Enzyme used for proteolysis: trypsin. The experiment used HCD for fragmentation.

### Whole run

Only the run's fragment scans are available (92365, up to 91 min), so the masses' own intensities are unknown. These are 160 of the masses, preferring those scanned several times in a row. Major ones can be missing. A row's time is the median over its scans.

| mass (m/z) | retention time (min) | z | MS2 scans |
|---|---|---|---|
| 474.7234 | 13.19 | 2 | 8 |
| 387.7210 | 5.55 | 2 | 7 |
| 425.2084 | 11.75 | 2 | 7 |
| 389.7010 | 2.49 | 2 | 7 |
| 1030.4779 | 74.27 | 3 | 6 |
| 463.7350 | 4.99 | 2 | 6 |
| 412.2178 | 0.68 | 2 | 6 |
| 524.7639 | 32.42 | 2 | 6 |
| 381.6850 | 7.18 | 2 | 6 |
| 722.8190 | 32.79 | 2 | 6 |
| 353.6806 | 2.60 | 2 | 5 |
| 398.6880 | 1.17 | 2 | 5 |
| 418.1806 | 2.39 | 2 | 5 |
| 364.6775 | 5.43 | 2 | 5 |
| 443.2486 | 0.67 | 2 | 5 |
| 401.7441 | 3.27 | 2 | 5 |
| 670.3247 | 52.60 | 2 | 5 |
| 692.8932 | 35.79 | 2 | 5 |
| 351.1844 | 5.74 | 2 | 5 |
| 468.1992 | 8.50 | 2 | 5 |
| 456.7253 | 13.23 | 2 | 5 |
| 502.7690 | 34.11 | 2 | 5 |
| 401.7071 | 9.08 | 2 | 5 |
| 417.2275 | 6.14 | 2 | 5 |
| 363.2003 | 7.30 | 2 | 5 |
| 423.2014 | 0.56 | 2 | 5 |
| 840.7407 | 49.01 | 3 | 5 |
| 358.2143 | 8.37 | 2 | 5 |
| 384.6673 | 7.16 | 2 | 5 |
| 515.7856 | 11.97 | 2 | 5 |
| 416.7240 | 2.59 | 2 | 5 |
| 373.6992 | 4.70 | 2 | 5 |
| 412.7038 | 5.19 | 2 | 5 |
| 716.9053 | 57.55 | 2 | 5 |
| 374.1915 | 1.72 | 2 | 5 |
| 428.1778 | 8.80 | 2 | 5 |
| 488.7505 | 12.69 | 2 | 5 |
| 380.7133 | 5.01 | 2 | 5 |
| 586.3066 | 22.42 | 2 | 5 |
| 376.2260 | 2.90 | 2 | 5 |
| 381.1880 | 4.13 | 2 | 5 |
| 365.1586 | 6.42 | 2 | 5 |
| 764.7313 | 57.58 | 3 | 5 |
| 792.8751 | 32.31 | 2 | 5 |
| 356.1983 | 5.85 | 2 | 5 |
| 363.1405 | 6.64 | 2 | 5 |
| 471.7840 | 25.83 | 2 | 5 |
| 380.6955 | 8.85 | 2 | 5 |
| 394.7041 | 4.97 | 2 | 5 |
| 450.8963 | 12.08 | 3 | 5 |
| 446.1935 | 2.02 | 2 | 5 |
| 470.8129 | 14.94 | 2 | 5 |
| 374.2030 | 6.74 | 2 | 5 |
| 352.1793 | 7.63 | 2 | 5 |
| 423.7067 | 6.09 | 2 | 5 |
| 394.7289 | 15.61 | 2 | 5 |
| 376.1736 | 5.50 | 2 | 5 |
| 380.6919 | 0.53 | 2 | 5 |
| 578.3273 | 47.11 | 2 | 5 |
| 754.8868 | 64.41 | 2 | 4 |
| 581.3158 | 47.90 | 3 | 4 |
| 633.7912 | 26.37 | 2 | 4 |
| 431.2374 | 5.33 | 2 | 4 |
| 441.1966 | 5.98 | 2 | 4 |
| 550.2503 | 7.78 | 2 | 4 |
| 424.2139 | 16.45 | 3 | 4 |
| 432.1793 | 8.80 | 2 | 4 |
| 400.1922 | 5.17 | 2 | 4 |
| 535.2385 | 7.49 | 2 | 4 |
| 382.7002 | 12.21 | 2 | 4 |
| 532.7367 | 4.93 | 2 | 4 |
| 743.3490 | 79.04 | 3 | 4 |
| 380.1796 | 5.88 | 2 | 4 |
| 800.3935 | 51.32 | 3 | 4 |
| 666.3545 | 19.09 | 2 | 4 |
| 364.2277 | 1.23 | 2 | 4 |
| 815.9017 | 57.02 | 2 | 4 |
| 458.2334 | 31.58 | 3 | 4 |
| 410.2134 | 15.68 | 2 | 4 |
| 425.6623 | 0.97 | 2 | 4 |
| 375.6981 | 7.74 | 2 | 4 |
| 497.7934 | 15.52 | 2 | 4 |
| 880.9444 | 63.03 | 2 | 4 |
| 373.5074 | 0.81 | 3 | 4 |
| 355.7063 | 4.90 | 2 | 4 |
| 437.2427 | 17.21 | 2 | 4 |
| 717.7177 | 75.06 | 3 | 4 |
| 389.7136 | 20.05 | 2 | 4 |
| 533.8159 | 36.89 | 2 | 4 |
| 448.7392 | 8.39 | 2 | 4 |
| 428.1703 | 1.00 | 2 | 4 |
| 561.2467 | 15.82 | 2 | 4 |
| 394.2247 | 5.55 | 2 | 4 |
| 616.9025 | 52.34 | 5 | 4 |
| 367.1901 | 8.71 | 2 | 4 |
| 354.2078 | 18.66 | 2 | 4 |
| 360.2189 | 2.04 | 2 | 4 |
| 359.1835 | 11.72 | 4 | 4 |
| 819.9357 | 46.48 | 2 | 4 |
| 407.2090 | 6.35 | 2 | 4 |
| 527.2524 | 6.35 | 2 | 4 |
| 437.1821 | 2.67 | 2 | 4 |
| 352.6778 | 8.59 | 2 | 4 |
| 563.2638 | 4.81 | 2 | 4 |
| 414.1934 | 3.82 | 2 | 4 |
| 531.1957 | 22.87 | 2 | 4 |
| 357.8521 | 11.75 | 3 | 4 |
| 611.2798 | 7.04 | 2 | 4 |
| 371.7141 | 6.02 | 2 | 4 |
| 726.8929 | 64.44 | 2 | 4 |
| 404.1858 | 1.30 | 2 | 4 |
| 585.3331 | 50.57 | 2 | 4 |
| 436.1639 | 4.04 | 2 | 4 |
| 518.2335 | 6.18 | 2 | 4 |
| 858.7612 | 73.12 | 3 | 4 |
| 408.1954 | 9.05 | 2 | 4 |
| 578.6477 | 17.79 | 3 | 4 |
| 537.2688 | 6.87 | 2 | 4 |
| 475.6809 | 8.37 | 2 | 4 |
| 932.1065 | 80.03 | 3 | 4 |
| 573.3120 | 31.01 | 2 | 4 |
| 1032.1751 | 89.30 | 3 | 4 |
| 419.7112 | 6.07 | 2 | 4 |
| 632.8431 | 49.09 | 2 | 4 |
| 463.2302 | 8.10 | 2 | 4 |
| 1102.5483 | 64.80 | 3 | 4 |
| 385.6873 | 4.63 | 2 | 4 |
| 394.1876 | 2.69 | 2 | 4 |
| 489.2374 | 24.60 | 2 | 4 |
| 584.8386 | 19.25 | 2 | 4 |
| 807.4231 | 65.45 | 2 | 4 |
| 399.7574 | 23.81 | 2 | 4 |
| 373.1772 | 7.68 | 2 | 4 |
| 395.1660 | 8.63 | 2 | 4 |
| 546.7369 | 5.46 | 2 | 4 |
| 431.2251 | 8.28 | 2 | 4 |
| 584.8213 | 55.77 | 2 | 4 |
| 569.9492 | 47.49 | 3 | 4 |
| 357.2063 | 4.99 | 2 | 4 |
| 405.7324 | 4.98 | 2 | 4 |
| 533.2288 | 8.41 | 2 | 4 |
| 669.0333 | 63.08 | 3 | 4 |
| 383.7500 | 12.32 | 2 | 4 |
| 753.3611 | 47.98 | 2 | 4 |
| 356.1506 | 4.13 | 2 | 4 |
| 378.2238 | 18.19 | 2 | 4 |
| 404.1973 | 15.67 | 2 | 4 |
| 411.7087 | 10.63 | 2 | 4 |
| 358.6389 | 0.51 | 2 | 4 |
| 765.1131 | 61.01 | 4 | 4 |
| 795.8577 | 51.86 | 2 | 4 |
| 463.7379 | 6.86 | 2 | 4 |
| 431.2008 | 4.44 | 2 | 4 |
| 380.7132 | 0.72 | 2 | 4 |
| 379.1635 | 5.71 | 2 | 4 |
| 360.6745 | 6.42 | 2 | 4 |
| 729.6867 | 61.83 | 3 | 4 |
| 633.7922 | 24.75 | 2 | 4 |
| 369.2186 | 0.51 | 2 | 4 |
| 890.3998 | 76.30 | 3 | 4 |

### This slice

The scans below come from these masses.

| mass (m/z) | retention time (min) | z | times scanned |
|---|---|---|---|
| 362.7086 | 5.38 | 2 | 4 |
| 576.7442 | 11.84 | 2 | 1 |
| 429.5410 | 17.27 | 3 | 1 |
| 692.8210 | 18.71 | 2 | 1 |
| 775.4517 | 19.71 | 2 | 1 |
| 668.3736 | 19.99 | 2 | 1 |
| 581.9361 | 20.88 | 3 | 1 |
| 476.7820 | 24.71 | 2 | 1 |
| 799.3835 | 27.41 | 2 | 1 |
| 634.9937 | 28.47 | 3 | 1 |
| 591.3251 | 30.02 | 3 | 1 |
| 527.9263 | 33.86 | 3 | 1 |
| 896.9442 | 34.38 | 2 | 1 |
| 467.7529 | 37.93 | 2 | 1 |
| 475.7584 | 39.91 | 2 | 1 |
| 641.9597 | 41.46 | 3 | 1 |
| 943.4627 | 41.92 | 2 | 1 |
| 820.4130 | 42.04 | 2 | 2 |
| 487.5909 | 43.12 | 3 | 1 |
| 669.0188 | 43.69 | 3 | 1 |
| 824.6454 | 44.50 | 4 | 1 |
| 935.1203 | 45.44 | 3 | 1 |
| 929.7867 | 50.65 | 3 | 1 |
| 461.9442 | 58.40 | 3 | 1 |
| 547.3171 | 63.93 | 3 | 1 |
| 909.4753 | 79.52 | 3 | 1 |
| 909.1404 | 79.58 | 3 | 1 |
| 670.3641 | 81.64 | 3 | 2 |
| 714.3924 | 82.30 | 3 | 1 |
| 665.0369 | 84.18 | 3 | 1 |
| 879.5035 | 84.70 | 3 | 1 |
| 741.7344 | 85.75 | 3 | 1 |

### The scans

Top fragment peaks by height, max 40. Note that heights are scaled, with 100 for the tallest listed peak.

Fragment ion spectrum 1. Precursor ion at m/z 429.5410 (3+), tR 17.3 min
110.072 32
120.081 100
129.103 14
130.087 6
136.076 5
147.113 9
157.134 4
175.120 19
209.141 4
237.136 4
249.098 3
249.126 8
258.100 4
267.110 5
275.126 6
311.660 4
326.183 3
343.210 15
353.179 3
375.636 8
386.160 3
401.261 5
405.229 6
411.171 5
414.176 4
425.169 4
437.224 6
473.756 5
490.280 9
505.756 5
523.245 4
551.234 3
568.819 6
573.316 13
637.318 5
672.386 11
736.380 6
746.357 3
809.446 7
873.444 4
Assignment: FEHHVM[Oxidation]FPAR
Certainty: near certain, 99%
Marked peaks:
* 110.072 = Imm-H
* 120.081 = Imm-F
* 175.120 = y(1)
* 209.141 = int HV-CO
* 237.136 = int HV
* 249.098 = int EH-H2O
* 249.126 = a(2)
* 267.110 = int EH
* 275.126 = int HH
* 326.183 = y(3)-NH3
* 343.210 = y(3)
* 405.229 = y(7)-CH4SO++
* 414.176 = b(3)
* 437.224 = y(7)++
* 473.756 = y(8)-CH4SO++
* 490.280 = y(4)
* 505.756 = y(8)++
* 523.245 = a(4)
* 551.234 = b(4)
* 573.316 = y(5)-CH4SO
* 637.318 = y(5)
* 672.386 = y(6)-CH4SO
* 736.380 = y(6)
* 809.446 = y(7)-CH4SO
* 873.444 = y(7)

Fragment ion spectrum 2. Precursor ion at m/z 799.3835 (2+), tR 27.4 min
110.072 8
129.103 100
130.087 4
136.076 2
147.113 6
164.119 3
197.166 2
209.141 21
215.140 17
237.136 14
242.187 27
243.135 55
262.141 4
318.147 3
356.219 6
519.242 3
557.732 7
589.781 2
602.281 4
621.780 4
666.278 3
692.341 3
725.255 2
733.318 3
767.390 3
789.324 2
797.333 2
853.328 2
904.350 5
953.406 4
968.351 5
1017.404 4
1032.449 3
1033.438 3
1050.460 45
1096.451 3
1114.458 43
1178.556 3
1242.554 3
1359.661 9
Assignment: IELKPGYMM[Oxidation]EQDK
Certainty: very likely, 95%
Marked peaks:
* 129.103 = y(1)-H2O
* 130.087 = y(1)-NH3
* 136.076 = Imm-Y
* 147.113 = y(1)
* 215.140 = a(2)
* 243.135 = b(2)
* 262.141 = y(2)
* 318.147 = int PGY
* 356.219 = b(3)
* 519.242 = y(4)
* 557.732 = y(9)++
* 589.781 = y(10)-CH4SO++
* 602.281 = y(5)-CH4SO
* 621.780 = y(10)++
* 666.278 = y(5)
* 733.318 = y(6)-CH4SO
* 767.390 = p-CH4SO++
* 953.406 = y(8)-CH4SO
* 1017.404 = y(8)
* 1050.460 = y(9)-CH4SO
* 1096.451 = y(9)-H2O
* 1114.458 = y(9)
* 1178.556 = y(10)-CH4SO
* 1242.554 = y(10)

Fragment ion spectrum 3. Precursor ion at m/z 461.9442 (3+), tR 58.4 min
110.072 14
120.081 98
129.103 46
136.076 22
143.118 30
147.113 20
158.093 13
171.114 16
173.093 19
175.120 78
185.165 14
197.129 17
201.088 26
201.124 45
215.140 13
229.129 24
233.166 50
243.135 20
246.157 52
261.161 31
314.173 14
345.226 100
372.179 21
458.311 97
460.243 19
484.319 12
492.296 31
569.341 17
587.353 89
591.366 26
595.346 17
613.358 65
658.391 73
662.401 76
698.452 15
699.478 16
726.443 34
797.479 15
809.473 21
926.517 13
Assignment: KLLEEIAEIVAR
Certainty: near certain, 99%
Marked peaks:
* 143.118 = int VA-CO
* 158.093 = y(1)-NH3
* 171.114 = int VA
* 173.093 = int AE-CO
* 175.120 = y(1)
* 201.088 = int AE
* 215.140 = int LE-CO
* 229.129 = y(2)-NH3
* 243.135 = int LE
* 246.157 = y(2)
* 314.173 = int EIA
* 345.226 = y(3)
* 372.179 = int LEE
* 458.311 = y(4)
* 484.319 = b(4)
* 569.341 = y(5)-H2O
* 587.353 = y(5)
* 595.346 = b(5)-H2O
* 613.358 = b(5)
* 658.391 = y(6)
* 698.452 = a(6)
* 726.443 = b(6)
* 797.479 = b(7)
* 926.517 = b(8)

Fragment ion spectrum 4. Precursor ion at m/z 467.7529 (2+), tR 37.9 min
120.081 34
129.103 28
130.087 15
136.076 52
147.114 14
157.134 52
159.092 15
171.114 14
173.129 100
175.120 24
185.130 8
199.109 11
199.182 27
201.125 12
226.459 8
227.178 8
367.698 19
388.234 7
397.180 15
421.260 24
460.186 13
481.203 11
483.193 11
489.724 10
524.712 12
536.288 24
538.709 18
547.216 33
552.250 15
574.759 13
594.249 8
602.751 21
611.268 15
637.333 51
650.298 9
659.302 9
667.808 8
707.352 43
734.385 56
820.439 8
Assignment: SLPTDFVR
Certainty: near certain, 98%
Marked peaks:
* 120.081 = Imm-F
* 173.129 = a(2)
* 175.120 = y(1)
* 201.125 = b(2)
* 367.698 = y(6)++
* 421.260 = y(3)
* 536.288 = y(4)
* 637.333 = y(5)
* 734.385 = y(6)

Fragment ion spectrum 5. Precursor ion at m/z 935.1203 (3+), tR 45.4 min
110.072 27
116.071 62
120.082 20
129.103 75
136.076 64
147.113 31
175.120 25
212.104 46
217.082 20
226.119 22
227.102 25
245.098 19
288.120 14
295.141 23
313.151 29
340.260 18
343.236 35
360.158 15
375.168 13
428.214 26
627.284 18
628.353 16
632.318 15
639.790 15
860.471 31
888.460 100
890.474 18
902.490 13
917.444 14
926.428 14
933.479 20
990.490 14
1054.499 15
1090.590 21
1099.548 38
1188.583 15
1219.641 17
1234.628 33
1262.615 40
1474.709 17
Assignment: SSRPLSPYPNYPDFKPPTSPM[Oxidation]PSQP
Certainty: toss-up, 60%
Not ruled out: SSRPLSPYPNYPDFKPP[Oxidation]TSPMPSQP (long shot, 10%); SSRPLSPYPNYPDFKP[Oxidation]PTSPMPSQP (long shot, 10%); SSRPLSPYPNYPDFKPPTSP[Oxidation]MPSQP (long shot, 10%)
Marked peaks (first sequence):
* 116.071 = y(1)
* 120.082 = Imm-F
* 136.076 = Imm-Y
* 212.104 = int PN
* 226.119 = y(2)-H2O
* 227.102 = y(2)-NH3
* 245.098 = int PM[Oxidation]
* 313.151 = y(3)-H2O
* 360.158 = int PDF
* 375.168 = int YPN
* 428.214 = y(4)
* 627.284 = int PPTSPM[Oxidation]
* 628.353 = b(6)
* 860.471 = a(8)
* 888.460 = b(8)
* 990.490 = y(10)-CH4SO
* 1054.499 = y(10)
* 1099.548 = b(10)
* 1188.583 = b(21)++
* 1234.628 = a(11)
* 1262.615 = b(11)
* 1474.709 = b(13)

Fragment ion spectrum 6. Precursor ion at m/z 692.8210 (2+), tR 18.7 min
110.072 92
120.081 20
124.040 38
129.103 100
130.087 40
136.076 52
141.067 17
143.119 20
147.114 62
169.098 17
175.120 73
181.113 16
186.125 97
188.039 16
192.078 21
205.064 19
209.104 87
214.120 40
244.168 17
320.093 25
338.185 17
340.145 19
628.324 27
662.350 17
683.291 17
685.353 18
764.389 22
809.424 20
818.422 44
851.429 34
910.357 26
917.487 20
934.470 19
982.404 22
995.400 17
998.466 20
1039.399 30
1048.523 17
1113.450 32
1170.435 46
Assignment: GTSNSETLQEYR
Certainty: very likely, 90%
Marked peaks:
* 136.076 = Imm-Y
* 141.067 = b(2)-H2O
* 175.120 = y(1)
* 338.185 = y(2)
* 809.424 = y(6)

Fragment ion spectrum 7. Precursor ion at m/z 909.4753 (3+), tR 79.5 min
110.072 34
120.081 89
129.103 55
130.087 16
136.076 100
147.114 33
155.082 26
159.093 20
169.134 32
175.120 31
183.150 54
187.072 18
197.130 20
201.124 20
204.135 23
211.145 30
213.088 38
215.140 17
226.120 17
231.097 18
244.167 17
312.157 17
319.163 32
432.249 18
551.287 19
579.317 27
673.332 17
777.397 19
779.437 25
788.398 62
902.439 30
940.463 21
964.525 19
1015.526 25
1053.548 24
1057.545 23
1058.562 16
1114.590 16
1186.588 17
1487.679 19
Assignment: LAQLLIEKETVDGEEFMSLFIDGK at M+1
Certainty: very likely, 90%
Marked peaks:
* 120.081 = Imm-F
* 129.103 = y(1)-H2O
* 130.087 = y(1)-NH3
* 147.114 = y(1)
* 204.135 = y(2)
* 319.163 = y(3)
* 432.249 = y(4)
* 579.317 = y(5)
* 779.437 = y(7)
* 1057.545 = y(9)
* 1186.588 = y(10)
* 1487.679 = y(13)

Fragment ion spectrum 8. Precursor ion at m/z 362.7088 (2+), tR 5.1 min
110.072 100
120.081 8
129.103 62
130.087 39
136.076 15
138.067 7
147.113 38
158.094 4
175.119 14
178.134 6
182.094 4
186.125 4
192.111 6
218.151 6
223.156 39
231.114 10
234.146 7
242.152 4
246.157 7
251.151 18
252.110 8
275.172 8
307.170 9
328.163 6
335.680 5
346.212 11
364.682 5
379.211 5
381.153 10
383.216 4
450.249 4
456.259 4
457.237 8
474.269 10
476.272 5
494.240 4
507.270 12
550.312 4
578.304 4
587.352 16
Assignment: HLQAGAK
Certainty: toss-up, 50%
Not ruled out: HIQAGAK (toss-up, 50%)
Marked peaks (first sequence):
* 110.072 = Imm-H
* 129.103 = y(1)-H2O
* 130.087 = y(1)-NH3
* 147.113 = y(1)
* 218.151 = y(2)
* 223.156 = a(2)
* 242.152 = int LQ
* 251.151 = b(2)
* 275.172 = y(3)
* 328.163 = int QAGA
* 346.212 = y(4)
* 379.211 = b(3)
* 450.249 = b(4)
* 474.269 = y(5)
* 507.270 = b(5)
* 550.312 = a(6)
* 578.304 = b(6)
* 587.352 = y(6)

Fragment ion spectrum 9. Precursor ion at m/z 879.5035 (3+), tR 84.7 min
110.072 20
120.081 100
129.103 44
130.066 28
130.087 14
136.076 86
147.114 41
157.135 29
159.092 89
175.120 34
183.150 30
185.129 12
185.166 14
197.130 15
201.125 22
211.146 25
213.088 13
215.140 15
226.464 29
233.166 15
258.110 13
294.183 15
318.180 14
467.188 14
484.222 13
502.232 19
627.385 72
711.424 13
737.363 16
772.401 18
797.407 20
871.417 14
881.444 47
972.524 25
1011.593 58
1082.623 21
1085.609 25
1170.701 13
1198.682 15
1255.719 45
Assignment: RDLNVIGFGLIGWLAPSSIPVINGK
Certainty: very likely, 90%
Marked peaks:
* 120.081 = Imm-F
* 129.103 = y(1)-H2O
* 130.087 = y(1)-NH3
* 147.114 = y(1)
* 157.135 = int LA-CO
* 159.092 = Imm-W
* 183.150 = int IP-CO
* 185.129 = int LA
* 197.130 = int PV
* 201.125 = int SI
* 211.146 = int IP
* 318.180 = y(3)
* 627.385 = y(6)
* 711.424 = b(6)
* 972.524 = b(9)
* 1011.593 = y(10)
* 1082.623 = y(11)
* 1085.609 = b(10)
* 1170.701 = a(11)
* 1198.682 = b(11)
* 1255.719 = b(12)

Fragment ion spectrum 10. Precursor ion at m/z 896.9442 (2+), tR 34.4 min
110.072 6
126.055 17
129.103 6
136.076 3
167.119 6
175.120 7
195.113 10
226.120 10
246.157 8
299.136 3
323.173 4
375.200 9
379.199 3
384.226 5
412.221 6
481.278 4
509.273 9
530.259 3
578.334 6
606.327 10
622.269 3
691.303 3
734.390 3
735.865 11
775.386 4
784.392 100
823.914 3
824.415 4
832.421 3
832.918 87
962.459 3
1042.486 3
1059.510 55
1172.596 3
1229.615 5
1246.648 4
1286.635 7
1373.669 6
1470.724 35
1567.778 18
Assignment: GAPPPSGGLPGTLNSDEAR
Certainty: near certain, 99%
Marked peaks:
* 167.119 = int PP-CO
* 175.120 = y(1)
* 195.113 = int PP
* 226.120 = b(3)
* 246.157 = y(2)
* 299.136 = int PSGG
* 323.173 = b(4)
* 375.200 = y(3)
* 379.199 = int PPPS
* 412.221 = int PSGGL
* 509.273 = int PPSGGL
* 530.259 = y(10)++
* 691.303 = y(6)
* 734.390 = b(9)
* 735.865 = y(15)++
* 775.386 = y(16)-H2O++
* 784.392 = y(16)++
* 823.914 = y(17)-H2O++
* 824.415 = y(17)-H2O++ iso1
* 832.918 = y(17)++
* 962.459 = y(9)
* 1042.486 = y(10)-NH3
* 1059.510 = y(10)
* 1172.596 = y(11)
* 1229.615 = y(12)
* 1286.635 = y(13)
* 1373.669 = y(14)
* 1470.724 = y(15)
* 1567.778 = y(16)

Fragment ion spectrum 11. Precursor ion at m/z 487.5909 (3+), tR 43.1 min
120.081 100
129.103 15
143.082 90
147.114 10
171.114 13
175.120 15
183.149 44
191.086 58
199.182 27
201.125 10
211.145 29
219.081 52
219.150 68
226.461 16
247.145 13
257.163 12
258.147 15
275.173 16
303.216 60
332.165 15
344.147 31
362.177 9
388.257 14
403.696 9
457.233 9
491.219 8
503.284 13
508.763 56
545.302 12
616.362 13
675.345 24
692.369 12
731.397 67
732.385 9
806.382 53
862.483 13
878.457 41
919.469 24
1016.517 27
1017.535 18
Assignment: SMLIPLMQEDKR
Certainty: near certain, 99%
Marked peaks:
* 175.120 = y(1)
* 191.086 = a(2)
* 219.081 = b(2)
* 303.216 = y(2)
* 332.165 = b(3)
* 403.696 = y(6)++
* 508.763 = y(8)++
* 675.345 = y(5)
* 806.382 = y(6)
* 919.469 = y(7)
* 1016.517 = y(8)

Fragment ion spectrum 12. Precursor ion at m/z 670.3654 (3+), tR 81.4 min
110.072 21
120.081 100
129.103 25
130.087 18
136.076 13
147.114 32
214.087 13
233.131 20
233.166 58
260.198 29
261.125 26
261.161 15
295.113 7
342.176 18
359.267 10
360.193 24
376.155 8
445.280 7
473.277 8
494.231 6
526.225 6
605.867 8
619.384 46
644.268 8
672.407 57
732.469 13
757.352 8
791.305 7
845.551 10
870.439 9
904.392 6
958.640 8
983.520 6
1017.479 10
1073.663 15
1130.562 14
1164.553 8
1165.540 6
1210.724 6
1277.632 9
Assignment: LFM[Oxidation]LDYHDLLLPYVLK
Certainty: near certain, 99%
Marked peaks:
* 110.072 = Imm-H
* 120.081 = Imm-F
* 129.103 = y(1)-H2O
* 130.087 = y(1)-NH3
* 136.076 = Imm-Y
* 147.114 = y(1)
* 233.131 = int PY-CO
* 233.166 = a(2)
* 260.198 = y(2)
* 261.125 = int PY
* 261.161 = b(2)
* 295.113 = int FM[Oxidation]
* 359.267 = y(3)
* 360.193 = int PYV
* 376.155 = int M[Oxidation]LD
* 473.277 = int LPYV
* 605.867 = y(10)++
* 619.384 = y(5)
* 732.469 = y(6)
* 845.551 = y(7)
* 958.640 = y(8)
* 1073.663 = y(9)
* 1164.553 = b(9)
* 1210.724 = y(10)
* 1277.632 = b(10)

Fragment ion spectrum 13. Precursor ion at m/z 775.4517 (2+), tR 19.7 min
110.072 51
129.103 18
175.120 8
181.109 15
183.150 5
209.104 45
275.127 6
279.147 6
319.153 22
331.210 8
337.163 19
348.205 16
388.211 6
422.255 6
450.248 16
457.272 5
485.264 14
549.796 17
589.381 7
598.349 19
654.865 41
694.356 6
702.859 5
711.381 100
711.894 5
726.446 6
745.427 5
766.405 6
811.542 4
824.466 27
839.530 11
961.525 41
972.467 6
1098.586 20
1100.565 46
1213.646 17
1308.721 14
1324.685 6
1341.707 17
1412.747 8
Assignment: KLPIHHIPGPEGVR
Certainty: near certain, 99%
Marked peaks:
* 110.072 = Imm-H
* 175.120 = y(1)
* 275.127 = int HH
* 331.210 = y(3)
* 348.205 = int PIH
* 388.211 = int IHH
* 485.264 = int PIHH
* 549.796 = y(10)++
* 589.381 = b(5)
* 598.349 = int PIHHI
* 654.865 = y(12)++
* 694.356 = y(7)-NH3
* 711.381 = y(7)
* 726.446 = b(6)
* 824.466 = y(8)
* 839.530 = b(7)
* 961.525 = y(9)
* 1098.586 = y(10)
* 1308.721 = y(12)

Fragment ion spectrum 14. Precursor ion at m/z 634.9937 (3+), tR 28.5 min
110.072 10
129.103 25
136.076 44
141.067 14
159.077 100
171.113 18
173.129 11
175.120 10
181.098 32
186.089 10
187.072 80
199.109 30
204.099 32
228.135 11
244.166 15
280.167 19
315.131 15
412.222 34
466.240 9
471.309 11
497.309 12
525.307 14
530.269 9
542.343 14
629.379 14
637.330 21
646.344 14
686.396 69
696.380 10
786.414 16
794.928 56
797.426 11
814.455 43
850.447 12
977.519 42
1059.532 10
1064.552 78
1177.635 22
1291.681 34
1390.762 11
Assignment: DAQPTVNLSYQGSAARPK
Certainty: near certain, 99%
Marked peaks:
* 129.103 = y(1)-H2O
* 136.076 = Imm-Y
* 159.077 = a(2)
* 171.113 = int PT-CO
* 181.098 = int PT-H2O
* 186.089 = int QG
* 187.072 = b(2)
* 199.109 = int PT
* 228.135 = int NL
* 244.166 = y(2)
* 315.131 = b(3)
* 412.222 = int PTVN
* 471.309 = y(4)
* 525.307 = int PTVNL
* 542.343 = y(5)
* 629.379 = y(6)
* 646.344 = y(12)++
* 686.396 = y(7)
* 786.414 = y(15)-NH3++
* 794.928 = y(15)++
* 797.426 = y(8)-NH3
* 814.455 = y(8)
* 850.447 = y(16)-NH3++
* 977.519 = y(9)
* 1064.552 = y(10)
* 1177.635 = y(11)
* 1291.681 = y(12)

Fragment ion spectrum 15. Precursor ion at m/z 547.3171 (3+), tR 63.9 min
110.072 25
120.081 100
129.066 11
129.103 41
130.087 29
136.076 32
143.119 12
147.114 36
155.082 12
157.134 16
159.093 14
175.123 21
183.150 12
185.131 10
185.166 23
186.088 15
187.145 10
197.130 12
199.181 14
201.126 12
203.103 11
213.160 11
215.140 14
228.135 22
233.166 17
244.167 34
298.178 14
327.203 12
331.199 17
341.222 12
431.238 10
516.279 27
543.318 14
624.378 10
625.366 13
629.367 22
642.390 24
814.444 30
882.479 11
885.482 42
Assignment: TTLLNVLAGQINASPK
Certainty: near certain, 99%
Marked peaks:
* 129.103 = y(1)-H2O
* 130.087 = y(1)-NH3
* 147.114 = y(1)
* 203.103 = b(2)
* 244.167 = y(2)
* 298.178 = b(3)-H2O
* 327.203 = int LNV
* 331.199 = y(3)
* 341.222 = int LLN
* 516.279 = y(5)
* 543.318 = b(5)
* 624.378 = b(6)-H2O
* 629.367 = y(6)
* 642.390 = b(6)
* 814.444 = y(8)
* 885.482 = y(9)

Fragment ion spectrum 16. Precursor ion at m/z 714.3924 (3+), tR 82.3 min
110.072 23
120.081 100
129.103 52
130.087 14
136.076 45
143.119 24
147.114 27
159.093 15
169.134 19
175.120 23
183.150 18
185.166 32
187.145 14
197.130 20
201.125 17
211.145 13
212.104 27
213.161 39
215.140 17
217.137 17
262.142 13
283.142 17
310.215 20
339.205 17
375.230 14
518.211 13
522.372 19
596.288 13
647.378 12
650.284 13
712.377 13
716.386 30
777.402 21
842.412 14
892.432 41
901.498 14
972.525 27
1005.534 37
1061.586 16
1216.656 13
Assignment: VPIVIVDGETLLDSSDIIDK
Certainty: very likely, 90%
Marked peaks:
* 129.103 = y(1)-H2O
* 130.087 = y(1)-NH3
* 147.114 = y(1)
* 169.134 = a(2)
* 197.130 = b(2)
* 262.142 = y(2)
* 310.215 = b(3)
* 375.230 = y(3)
* 522.372 = b(5)
* 777.402 = y(7)
* 892.432 = y(8)

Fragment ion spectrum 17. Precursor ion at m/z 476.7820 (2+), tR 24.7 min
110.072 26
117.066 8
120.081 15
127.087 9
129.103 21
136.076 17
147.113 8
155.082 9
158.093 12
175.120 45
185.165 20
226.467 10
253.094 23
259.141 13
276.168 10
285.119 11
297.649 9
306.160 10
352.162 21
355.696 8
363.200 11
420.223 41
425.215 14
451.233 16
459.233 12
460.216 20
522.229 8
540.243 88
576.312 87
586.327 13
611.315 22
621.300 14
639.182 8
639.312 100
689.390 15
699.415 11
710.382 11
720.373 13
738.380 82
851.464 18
Assignment: GPVIQSPVR
Certainty: very likely, 90%
Marked peaks:
* 127.087 = a(2)
* 155.082 = b(2)
* 158.093 = y(1)-NH3
* 175.120 = y(1)
* 586.327 = y(5)
* 699.415 = y(6)

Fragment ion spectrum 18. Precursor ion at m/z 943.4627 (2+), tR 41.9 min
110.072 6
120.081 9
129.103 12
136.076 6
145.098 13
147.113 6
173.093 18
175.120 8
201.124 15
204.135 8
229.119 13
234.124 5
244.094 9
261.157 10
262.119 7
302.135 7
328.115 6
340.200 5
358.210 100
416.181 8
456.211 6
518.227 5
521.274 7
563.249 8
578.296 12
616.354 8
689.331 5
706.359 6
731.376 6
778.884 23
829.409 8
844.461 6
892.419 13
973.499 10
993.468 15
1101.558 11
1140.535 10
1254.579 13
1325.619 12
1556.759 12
Assignment: DITPDDKQELDEALQR
Certainty: very likely, 90%
Marked peaks:
* 175.120 = y(1)
* 201.124 = a(2)
* 229.119 = b(2)
* 328.115 = int PDD
* 456.211 = int PDDK
* 731.376 = y(6)
* 778.884 = y(13)++
* 829.409 = y(14)++
* 844.461 = y(7)
* 973.499 = y(8)
* 1101.558 = y(9)
* 1556.759 = y(13)
Another precursor seems to contribute: TAENFANFTGEQGYPGGK [z=2] - y(1) 147.113, b(2) 173.093, y(2) 204.135, y(3) 261.157, b(3) 302.135, y(4) 358.210, b(4) 416.181, y(5) 521.274, b(5) 563.249, y(6) 578.296, y(7) 706.359, y(9) 892.419, y(10) 993.468, y(11) 1140.535, y(12) 1254.579, y(13) 1325.619

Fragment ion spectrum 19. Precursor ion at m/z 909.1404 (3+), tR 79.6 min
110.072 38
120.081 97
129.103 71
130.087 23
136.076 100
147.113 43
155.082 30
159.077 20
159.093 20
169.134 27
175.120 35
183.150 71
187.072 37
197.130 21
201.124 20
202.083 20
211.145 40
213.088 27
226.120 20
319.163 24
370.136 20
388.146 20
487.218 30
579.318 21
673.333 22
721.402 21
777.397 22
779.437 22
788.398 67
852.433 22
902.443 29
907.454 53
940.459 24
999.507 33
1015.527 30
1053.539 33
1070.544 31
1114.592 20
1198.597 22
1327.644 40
Assignment: unidentified

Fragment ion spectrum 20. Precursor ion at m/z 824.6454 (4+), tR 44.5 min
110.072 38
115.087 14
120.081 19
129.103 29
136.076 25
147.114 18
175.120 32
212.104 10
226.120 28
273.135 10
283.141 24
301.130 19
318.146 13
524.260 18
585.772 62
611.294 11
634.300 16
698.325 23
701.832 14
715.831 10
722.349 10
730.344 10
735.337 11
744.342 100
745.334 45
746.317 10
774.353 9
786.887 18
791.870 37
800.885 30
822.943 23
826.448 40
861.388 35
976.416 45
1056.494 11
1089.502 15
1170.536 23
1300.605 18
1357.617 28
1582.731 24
Assignment: HYYGSHPTINPYGIIPQGPNIDYSSPHDR
Certainty: near certain, 99%
Marked peaks:
* 110.072 = Imm-H
* 136.076 = Imm-Y
* 175.120 = y(1)
* 212.104 = int NP
* 226.120 = int PQ
* 273.135 = a(2)
* 283.141 = int PQG
* 301.130 = b(2)
* 318.146 = int PYG
* 524.260 = y(4)
* 585.772 = b(10)++
* 611.294 = y(5)
* 634.300 = b(11)++
* 698.325 = y(6)
* 715.831 = b(12)++
* 735.337 = b(13)-H2O++
* 744.342 = b(13)++
* 791.870 = y(14)++
* 800.885 = b(14)++
* 861.388 = y(7)
* 976.416 = y(8)
* 1056.494 = b(9)
* 1089.502 = y(9)
* 1170.536 = b(10)
* 1300.605 = y(11)
* 1357.617 = y(12)
* 1582.731 = y(14)

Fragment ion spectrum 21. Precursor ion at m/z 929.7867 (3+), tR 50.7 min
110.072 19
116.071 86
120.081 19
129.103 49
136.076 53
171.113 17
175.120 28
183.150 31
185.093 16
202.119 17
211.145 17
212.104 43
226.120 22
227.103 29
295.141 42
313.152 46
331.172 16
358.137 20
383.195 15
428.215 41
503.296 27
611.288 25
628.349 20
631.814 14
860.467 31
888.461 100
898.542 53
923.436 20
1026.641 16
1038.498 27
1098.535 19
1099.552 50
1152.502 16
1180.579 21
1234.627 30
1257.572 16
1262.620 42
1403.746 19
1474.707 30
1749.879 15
Assignment: SSRPLSPYPNYPDFKPPTSPMPSQP
Certainty: very likely, 90%
Marked peaks:
* 116.071 = y(1)
* 120.081 = Imm-F
* 136.076 = Imm-Y
* 183.150 = int PL-CO
* 185.093 = int SP
* 211.145 = int PL
* 212.104 = int PN
* 226.120 = y(2)-H2O
* 227.103 = y(2)-NH3
* 313.152 = y(3)-H2O
* 331.172 = b(3)
* 383.195 = int PPTS
* 428.215 = y(4)
* 611.288 = int PPTSPM
* 628.349 = b(6)
* 631.814 = b(11)++
* 860.467 = a(8)
* 888.461 = b(8)
* 923.436 = y(9)-H2O
* 1038.498 = y(10)
* 1099.552 = b(10)
* 1180.579 = b(21)++
* 1234.627 = a(11)
* 1262.620 = b(11)
* 1474.707 = b(13)
* 1749.879 = b(15)

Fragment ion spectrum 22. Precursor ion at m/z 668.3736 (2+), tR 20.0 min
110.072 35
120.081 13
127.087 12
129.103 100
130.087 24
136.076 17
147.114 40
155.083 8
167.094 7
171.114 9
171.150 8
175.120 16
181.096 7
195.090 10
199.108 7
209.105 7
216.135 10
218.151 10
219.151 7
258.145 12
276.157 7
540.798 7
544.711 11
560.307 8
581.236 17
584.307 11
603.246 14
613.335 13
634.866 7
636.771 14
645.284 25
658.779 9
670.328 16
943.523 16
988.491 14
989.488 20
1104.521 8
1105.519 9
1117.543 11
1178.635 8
Assignment: VVGHGLNAQELAK
Certainty: very likely, 90%
Marked peaks:
* 110.072 = Imm-H
* 129.103 = y(1)-H2O
* 130.087 = y(1)-NH3
* 147.114 = y(1)
* 171.150 = a(2)
* 218.151 = y(2)
* 540.798 = y(10)++
* 560.307 = y(11)-H2O++
* 943.523 = y(9)
* 988.491 = b(10)-NH3

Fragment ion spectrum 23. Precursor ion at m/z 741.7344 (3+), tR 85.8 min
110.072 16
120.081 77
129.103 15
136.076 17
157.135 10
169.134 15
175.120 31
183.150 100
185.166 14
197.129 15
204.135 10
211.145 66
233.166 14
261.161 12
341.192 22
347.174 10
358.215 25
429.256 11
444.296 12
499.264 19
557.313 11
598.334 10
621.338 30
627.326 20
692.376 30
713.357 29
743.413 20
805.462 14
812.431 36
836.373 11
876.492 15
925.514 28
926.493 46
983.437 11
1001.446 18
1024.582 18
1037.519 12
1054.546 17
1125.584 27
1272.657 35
Assignment: LFVGNLPFSVDSAALAGLFER
Certainty: very likely, 90%
Marked peaks:
* 120.081 = Imm-F
* 175.120 = y(1)
* 233.166 = a(2)
* 261.161 = b(2)
* 358.215 = int LPF
* 621.338 = y(5)
* 692.376 = y(6)
* 805.462 = y(7)
* 876.492 = y(8)

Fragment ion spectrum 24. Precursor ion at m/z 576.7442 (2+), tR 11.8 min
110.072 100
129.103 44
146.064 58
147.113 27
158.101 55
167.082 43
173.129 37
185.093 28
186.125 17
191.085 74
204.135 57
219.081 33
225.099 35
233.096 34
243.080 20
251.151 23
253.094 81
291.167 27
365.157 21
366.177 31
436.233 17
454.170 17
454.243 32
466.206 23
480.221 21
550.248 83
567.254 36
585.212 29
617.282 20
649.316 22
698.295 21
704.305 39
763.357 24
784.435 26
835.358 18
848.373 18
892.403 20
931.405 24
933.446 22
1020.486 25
Assignment: EMENVGSDSGK
Certainty: near certain, 99%
Marked peaks:
* 129.103 = y(1)-H2O
* 147.113 = y(1)
* 186.125 = y(2)-H2O
* 204.135 = y(2)
* 233.096 = a(2)
* 243.080 = b(2)-H2O
* 291.167 = y(3)
* 550.248 = y(6)
* 649.316 = y(7)
* 763.357 = y(8)
* 892.403 = y(9)

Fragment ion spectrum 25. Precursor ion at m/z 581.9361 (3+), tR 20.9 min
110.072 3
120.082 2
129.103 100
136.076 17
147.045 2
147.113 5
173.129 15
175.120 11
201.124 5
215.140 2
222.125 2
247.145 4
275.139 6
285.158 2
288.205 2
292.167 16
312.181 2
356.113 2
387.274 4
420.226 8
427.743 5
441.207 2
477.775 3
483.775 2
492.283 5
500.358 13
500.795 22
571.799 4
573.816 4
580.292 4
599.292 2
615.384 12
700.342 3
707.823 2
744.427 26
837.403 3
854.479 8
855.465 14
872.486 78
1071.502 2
Assignment: SLEEDVAYHTTGEHR
Certainty: near certain, 99%
Marked peaks:
* 110.072 = Imm-H
* 136.076 = Imm-Y
* 173.129 = a(2)
* 175.120 = y(1)
* 201.124 = b(2)
* 312.181 = y(2)
* 599.292 = y(5)
* 700.342 = y(6)
* 707.823 = y(12)++
* 837.403 = y(7)
* 1071.502 = y(9)

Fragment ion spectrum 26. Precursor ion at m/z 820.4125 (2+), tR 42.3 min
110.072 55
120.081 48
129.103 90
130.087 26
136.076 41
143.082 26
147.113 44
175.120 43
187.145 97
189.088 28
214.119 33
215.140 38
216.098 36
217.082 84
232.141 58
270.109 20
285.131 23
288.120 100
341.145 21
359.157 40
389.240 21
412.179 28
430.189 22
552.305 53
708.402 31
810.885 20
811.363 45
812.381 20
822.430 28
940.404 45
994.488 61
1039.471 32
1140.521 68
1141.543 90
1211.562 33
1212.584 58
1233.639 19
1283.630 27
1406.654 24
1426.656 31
Assignment: KYDPFIVVETEGDK
Certainty: toss-up, 60%
Marked peaks:
* 120.081 = Imm-F
* 129.103 = y(1)-H2O
* 130.087 = y(1)-NH3
* 136.076 = Imm-Y
* 147.113 = y(1)
* 430.189 = y(4)-H2O
* 1233.639 = y(11)
Another precursor seems to contribute: SEAAAAFGNDGVYLEK [z=2] - b(2) 217.082, b(3) 288.120, b(4) 359.157, y(3) 389.240, y(4) 552.305, y(9) 994.488, y(11) 1212.584, y(12) 1283.630

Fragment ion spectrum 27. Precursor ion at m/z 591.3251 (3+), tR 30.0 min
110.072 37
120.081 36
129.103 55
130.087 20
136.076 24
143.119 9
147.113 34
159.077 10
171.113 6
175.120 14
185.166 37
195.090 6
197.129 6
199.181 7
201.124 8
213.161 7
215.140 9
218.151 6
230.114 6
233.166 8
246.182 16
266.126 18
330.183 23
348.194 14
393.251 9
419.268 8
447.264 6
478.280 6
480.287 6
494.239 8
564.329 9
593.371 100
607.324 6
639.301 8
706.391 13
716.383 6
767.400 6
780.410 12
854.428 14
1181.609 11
Assignment: LVGAHIDLVSKEEYAK
Certainty: near certain, 99%
Marked peaks:
* 110.072 = Imm-H
* 129.103 = y(1)-H2O
* 130.087 = y(1)-NH3
* 136.076 = Imm-Y
* 147.113 = y(1)
* 185.166 = a(2)
* 201.124 = y(2)-NH3
* 213.161 = b(2)
* 218.151 = y(2)
* 266.126 = int GAH
* 478.280 = b(5)
* 639.301 = y(5)
* 706.391 = b(7)
* 716.383 = y(12)++
* 767.400 = y(6)
* 780.410 = y(14)++
* 854.428 = y(7)
* 1181.609 = y(10)

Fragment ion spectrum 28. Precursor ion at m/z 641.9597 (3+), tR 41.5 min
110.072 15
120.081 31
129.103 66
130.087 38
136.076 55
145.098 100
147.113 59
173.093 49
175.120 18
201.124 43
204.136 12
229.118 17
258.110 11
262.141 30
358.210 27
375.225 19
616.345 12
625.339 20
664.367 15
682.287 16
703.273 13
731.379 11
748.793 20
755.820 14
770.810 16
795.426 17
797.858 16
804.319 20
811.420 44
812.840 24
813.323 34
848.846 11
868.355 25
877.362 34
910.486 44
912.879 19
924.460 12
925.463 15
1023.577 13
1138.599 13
Assignment: DITPDDKQELDEALQR and a calcium ion in place of two protons (+37.947 Da), position not fixed by the fragments
Certainty: toss-up, 40%
Marked peaks:
* 175.120 = y(1)
* 201.124 = a(2)
* 229.118 = b(2)
* 616.345 = y(5)
* 731.379 = y(6)
* 797.858 = y(13)++

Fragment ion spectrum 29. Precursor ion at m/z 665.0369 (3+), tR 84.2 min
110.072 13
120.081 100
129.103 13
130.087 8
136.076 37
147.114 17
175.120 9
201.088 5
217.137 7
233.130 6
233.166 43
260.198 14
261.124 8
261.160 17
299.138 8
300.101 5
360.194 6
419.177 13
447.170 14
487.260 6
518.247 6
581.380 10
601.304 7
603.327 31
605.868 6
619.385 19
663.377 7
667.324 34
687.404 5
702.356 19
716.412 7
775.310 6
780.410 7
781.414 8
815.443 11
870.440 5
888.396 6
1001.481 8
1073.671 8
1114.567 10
Against scan 12, this peptide measures about 15.99 Da lighter. Shared peaks include that scan's b(2), y(1), y(2), y(5), y(9) and y(10)++.
Assignment: LFMLDYHDLLLPYVLK
Certainty: very likely, 90%
Marked peaks:
* 110.072 = Imm-H
* 120.081 = Imm-F
* 129.103 = y(1)-H2O
* 130.087 = y(1)-NH3
* 136.076 = Imm-Y
* 147.114 = y(1)
* 233.130 = int PY-CO
* 233.166 = a(2)
* 260.198 = y(2)
* 261.124 = int PY
* 261.160 = b(2)
* 360.194 = int PYV
* 605.868 = y(10)++
* 619.385 = y(5)
* 687.404 = y(11)++
* 1073.671 = y(9)

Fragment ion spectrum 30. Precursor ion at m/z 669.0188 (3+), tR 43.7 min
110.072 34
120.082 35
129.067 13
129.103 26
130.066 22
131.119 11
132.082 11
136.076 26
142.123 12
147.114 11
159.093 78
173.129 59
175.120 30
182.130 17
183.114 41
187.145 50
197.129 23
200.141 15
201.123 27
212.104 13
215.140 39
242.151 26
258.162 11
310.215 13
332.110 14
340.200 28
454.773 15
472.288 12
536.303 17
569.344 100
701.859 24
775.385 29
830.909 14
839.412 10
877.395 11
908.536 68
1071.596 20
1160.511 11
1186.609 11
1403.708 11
Assignment: LTLQFSEDYPNKPPTVR
Certainty: near certain, 99%
Marked peaks:
* 120.082 = Imm-F
* 136.076 = Imm-Y
* 173.129 = int TV-CO
* 175.120 = y(1)
* 183.114 = int TV-H2O
* 187.145 = a(2)
* 197.129 = b(2)-H2O
* 201.123 = int TV
* 212.104 = int PN
* 215.140 = b(2)
* 242.151 = int LQ
* 310.215 = b(3)-H2O
* 332.110 = int SED
* 340.200 = int PNK
* 454.773 = y(8)++
* 472.288 = y(4)
* 536.303 = y(9)++
* 569.344 = y(5)
* 701.859 = y(12)++
* 775.385 = y(13)++
* 830.909 = y(14)-NH3++
* 839.412 = y(14)++
* 908.536 = y(8)
* 1071.596 = y(9)
* 1186.609 = y(10)

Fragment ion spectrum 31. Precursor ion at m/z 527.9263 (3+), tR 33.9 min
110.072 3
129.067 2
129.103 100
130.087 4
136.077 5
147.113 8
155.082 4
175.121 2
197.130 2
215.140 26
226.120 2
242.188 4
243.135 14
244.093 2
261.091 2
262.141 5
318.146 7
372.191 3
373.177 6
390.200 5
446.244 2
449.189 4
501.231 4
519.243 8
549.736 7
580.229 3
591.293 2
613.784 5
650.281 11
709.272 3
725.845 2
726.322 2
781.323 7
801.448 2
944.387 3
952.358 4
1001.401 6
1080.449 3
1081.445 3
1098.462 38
Against scan 2, the neutral mass is about 16.00 Da lighter. Shared peaks include that scan's b(2), y(1), y(2) and y(4). Moved by the same mass, divided by the ion's charge: scan 2's y(5) to 650.281, y(8) to 1001.401, y(9) to 1098.462, y(9)++ to 549.736, y(10)++ to 613.784.
Assignment: IELKPGYMMEQDK
Certainty: near certain, 99%
Marked peaks:
* 129.103 = y(1)-H2O
* 130.087 = y(1)-NH3
* 136.077 = Imm-Y
* 147.113 = y(1)
* 155.082 = int PG
* 215.140 = a(2)
* 242.188 = int LK
* 243.135 = b(2)
* 244.093 = int QD
* 261.091 = int ME
* 262.141 = y(2)
* 318.146 = int PGY
* 372.191 = y(3)-H2O
* 373.177 = y(3)-NH3
* 390.200 = y(3)
* 446.244 = int KPGY
* 449.189 = int PGYM
* 501.231 = y(4)-H2O
* 519.243 = y(4)
* 549.736 = y(9)++
* 580.229 = int PGYMM
* 613.784 = y(10)++
* 650.281 = y(5)
* 709.272 = int PGYMME
* 725.845 = y(12)-H2O++
* 781.323 = y(6)
* 801.448 = b(7)
* 944.387 = y(7)
* 1001.401 = y(8)
* 1080.449 = y(9)-H2O
* 1081.445 = y(9)-NH3
* 1098.462 = y(9)

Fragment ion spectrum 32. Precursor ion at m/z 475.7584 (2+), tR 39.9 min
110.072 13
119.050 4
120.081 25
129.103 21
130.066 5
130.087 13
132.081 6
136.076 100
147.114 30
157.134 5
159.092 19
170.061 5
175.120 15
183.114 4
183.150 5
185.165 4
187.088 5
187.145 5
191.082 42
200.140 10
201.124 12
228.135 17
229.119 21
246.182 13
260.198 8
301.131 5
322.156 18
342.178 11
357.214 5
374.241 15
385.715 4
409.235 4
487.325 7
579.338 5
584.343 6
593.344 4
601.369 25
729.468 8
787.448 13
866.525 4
Assignment: YWNINLK
Certainty: near certain, 99%
Marked peaks:
* 129.103 = y(1)-H2O
* 130.087 = y(1)-NH3
* 136.076 = Imm-Y
* 147.114 = y(1)
* 159.092 = Imm-W
* 200.140 = int NI-CO
* 228.135 = int NI
* 260.198 = y(2)
* 301.131 = int WN
* 322.156 = a(2)
* 342.178 = int NIN
* 357.214 = y(3)-NH3
* 374.241 = y(3)
* 385.715 = y(6)-NH3++
* 487.325 = y(4)
* 584.343 = y(5)-NH3
* 601.369 = y(5)
* 787.448 = y(6)

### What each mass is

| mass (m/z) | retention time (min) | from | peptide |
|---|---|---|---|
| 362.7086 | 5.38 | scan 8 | HLQAGAK (I or L uncertain) |
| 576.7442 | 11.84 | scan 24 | EMENVGSDSGK |
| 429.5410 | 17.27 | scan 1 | FEHHVM[Oxidation]FPAR |
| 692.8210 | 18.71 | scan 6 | GTSNSETLQEYR |
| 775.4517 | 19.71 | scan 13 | KLPIHHIPGPEGVR |
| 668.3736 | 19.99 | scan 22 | VVGHGLNAQELAK |
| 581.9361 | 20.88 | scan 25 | SLEEDVAYHTTGEHR |
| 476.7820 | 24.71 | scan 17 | GPVIQSPVR |
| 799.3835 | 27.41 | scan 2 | IELKPGYMM[Oxidation]EQDK |
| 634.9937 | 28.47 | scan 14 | DAQPTVNLSYQGSAARPK |
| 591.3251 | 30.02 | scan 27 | LVGAHIDLVSKEEYAK |
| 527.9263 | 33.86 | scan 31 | IELKPGYMMEQDK |
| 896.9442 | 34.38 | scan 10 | GAPPPSGGLPGTLNSDEAR |
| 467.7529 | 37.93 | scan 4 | SLPTDFVR |
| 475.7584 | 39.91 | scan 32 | YWNINLK |
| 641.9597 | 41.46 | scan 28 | DITPDDKQELDEALQR, carrying a calcium ion in place of two protons (+37.947 Da) at an undetermined site (only a guess) |
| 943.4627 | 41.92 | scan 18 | DITPDDKQELDEALQR |
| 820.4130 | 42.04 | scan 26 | KYDPFIVVETEGDK (uncertain) |
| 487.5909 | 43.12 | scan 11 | SMLIPLMQEDKR |
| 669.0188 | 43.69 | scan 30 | LTLQFSEDYPNKPPTVR |
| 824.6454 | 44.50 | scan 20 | HYYGSHPTINPYGIIPQGPNIDYSSPHDR |
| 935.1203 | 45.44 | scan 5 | SSRPLSPYPNYPDFKPPTSPM[Oxidation]PSQP (site uncertain) |
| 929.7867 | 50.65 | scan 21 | SSRPLSPYPNYPDFKPPTSPMPSQP |
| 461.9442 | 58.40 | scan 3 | KLLEEIAEIVAR |
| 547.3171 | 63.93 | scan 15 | TTLLNVLAGQINASPK |
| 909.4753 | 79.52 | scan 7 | LAQLLIEKETVDGEEFMSLFIDGK at M+1 |
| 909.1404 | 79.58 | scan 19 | unknown |
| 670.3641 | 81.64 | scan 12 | LFM[Oxidation]LDYHDLLLPYVLK |
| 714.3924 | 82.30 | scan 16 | VPIVIVDGETLLDSSDIIDK |
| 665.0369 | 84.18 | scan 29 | LFMLDYHDLLLPYVLK |
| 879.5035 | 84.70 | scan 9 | RDLNVIGFGLIGWLAPSSIPVINGK |
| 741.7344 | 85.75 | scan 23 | LFVGNLPFSVDSAALAGLFER |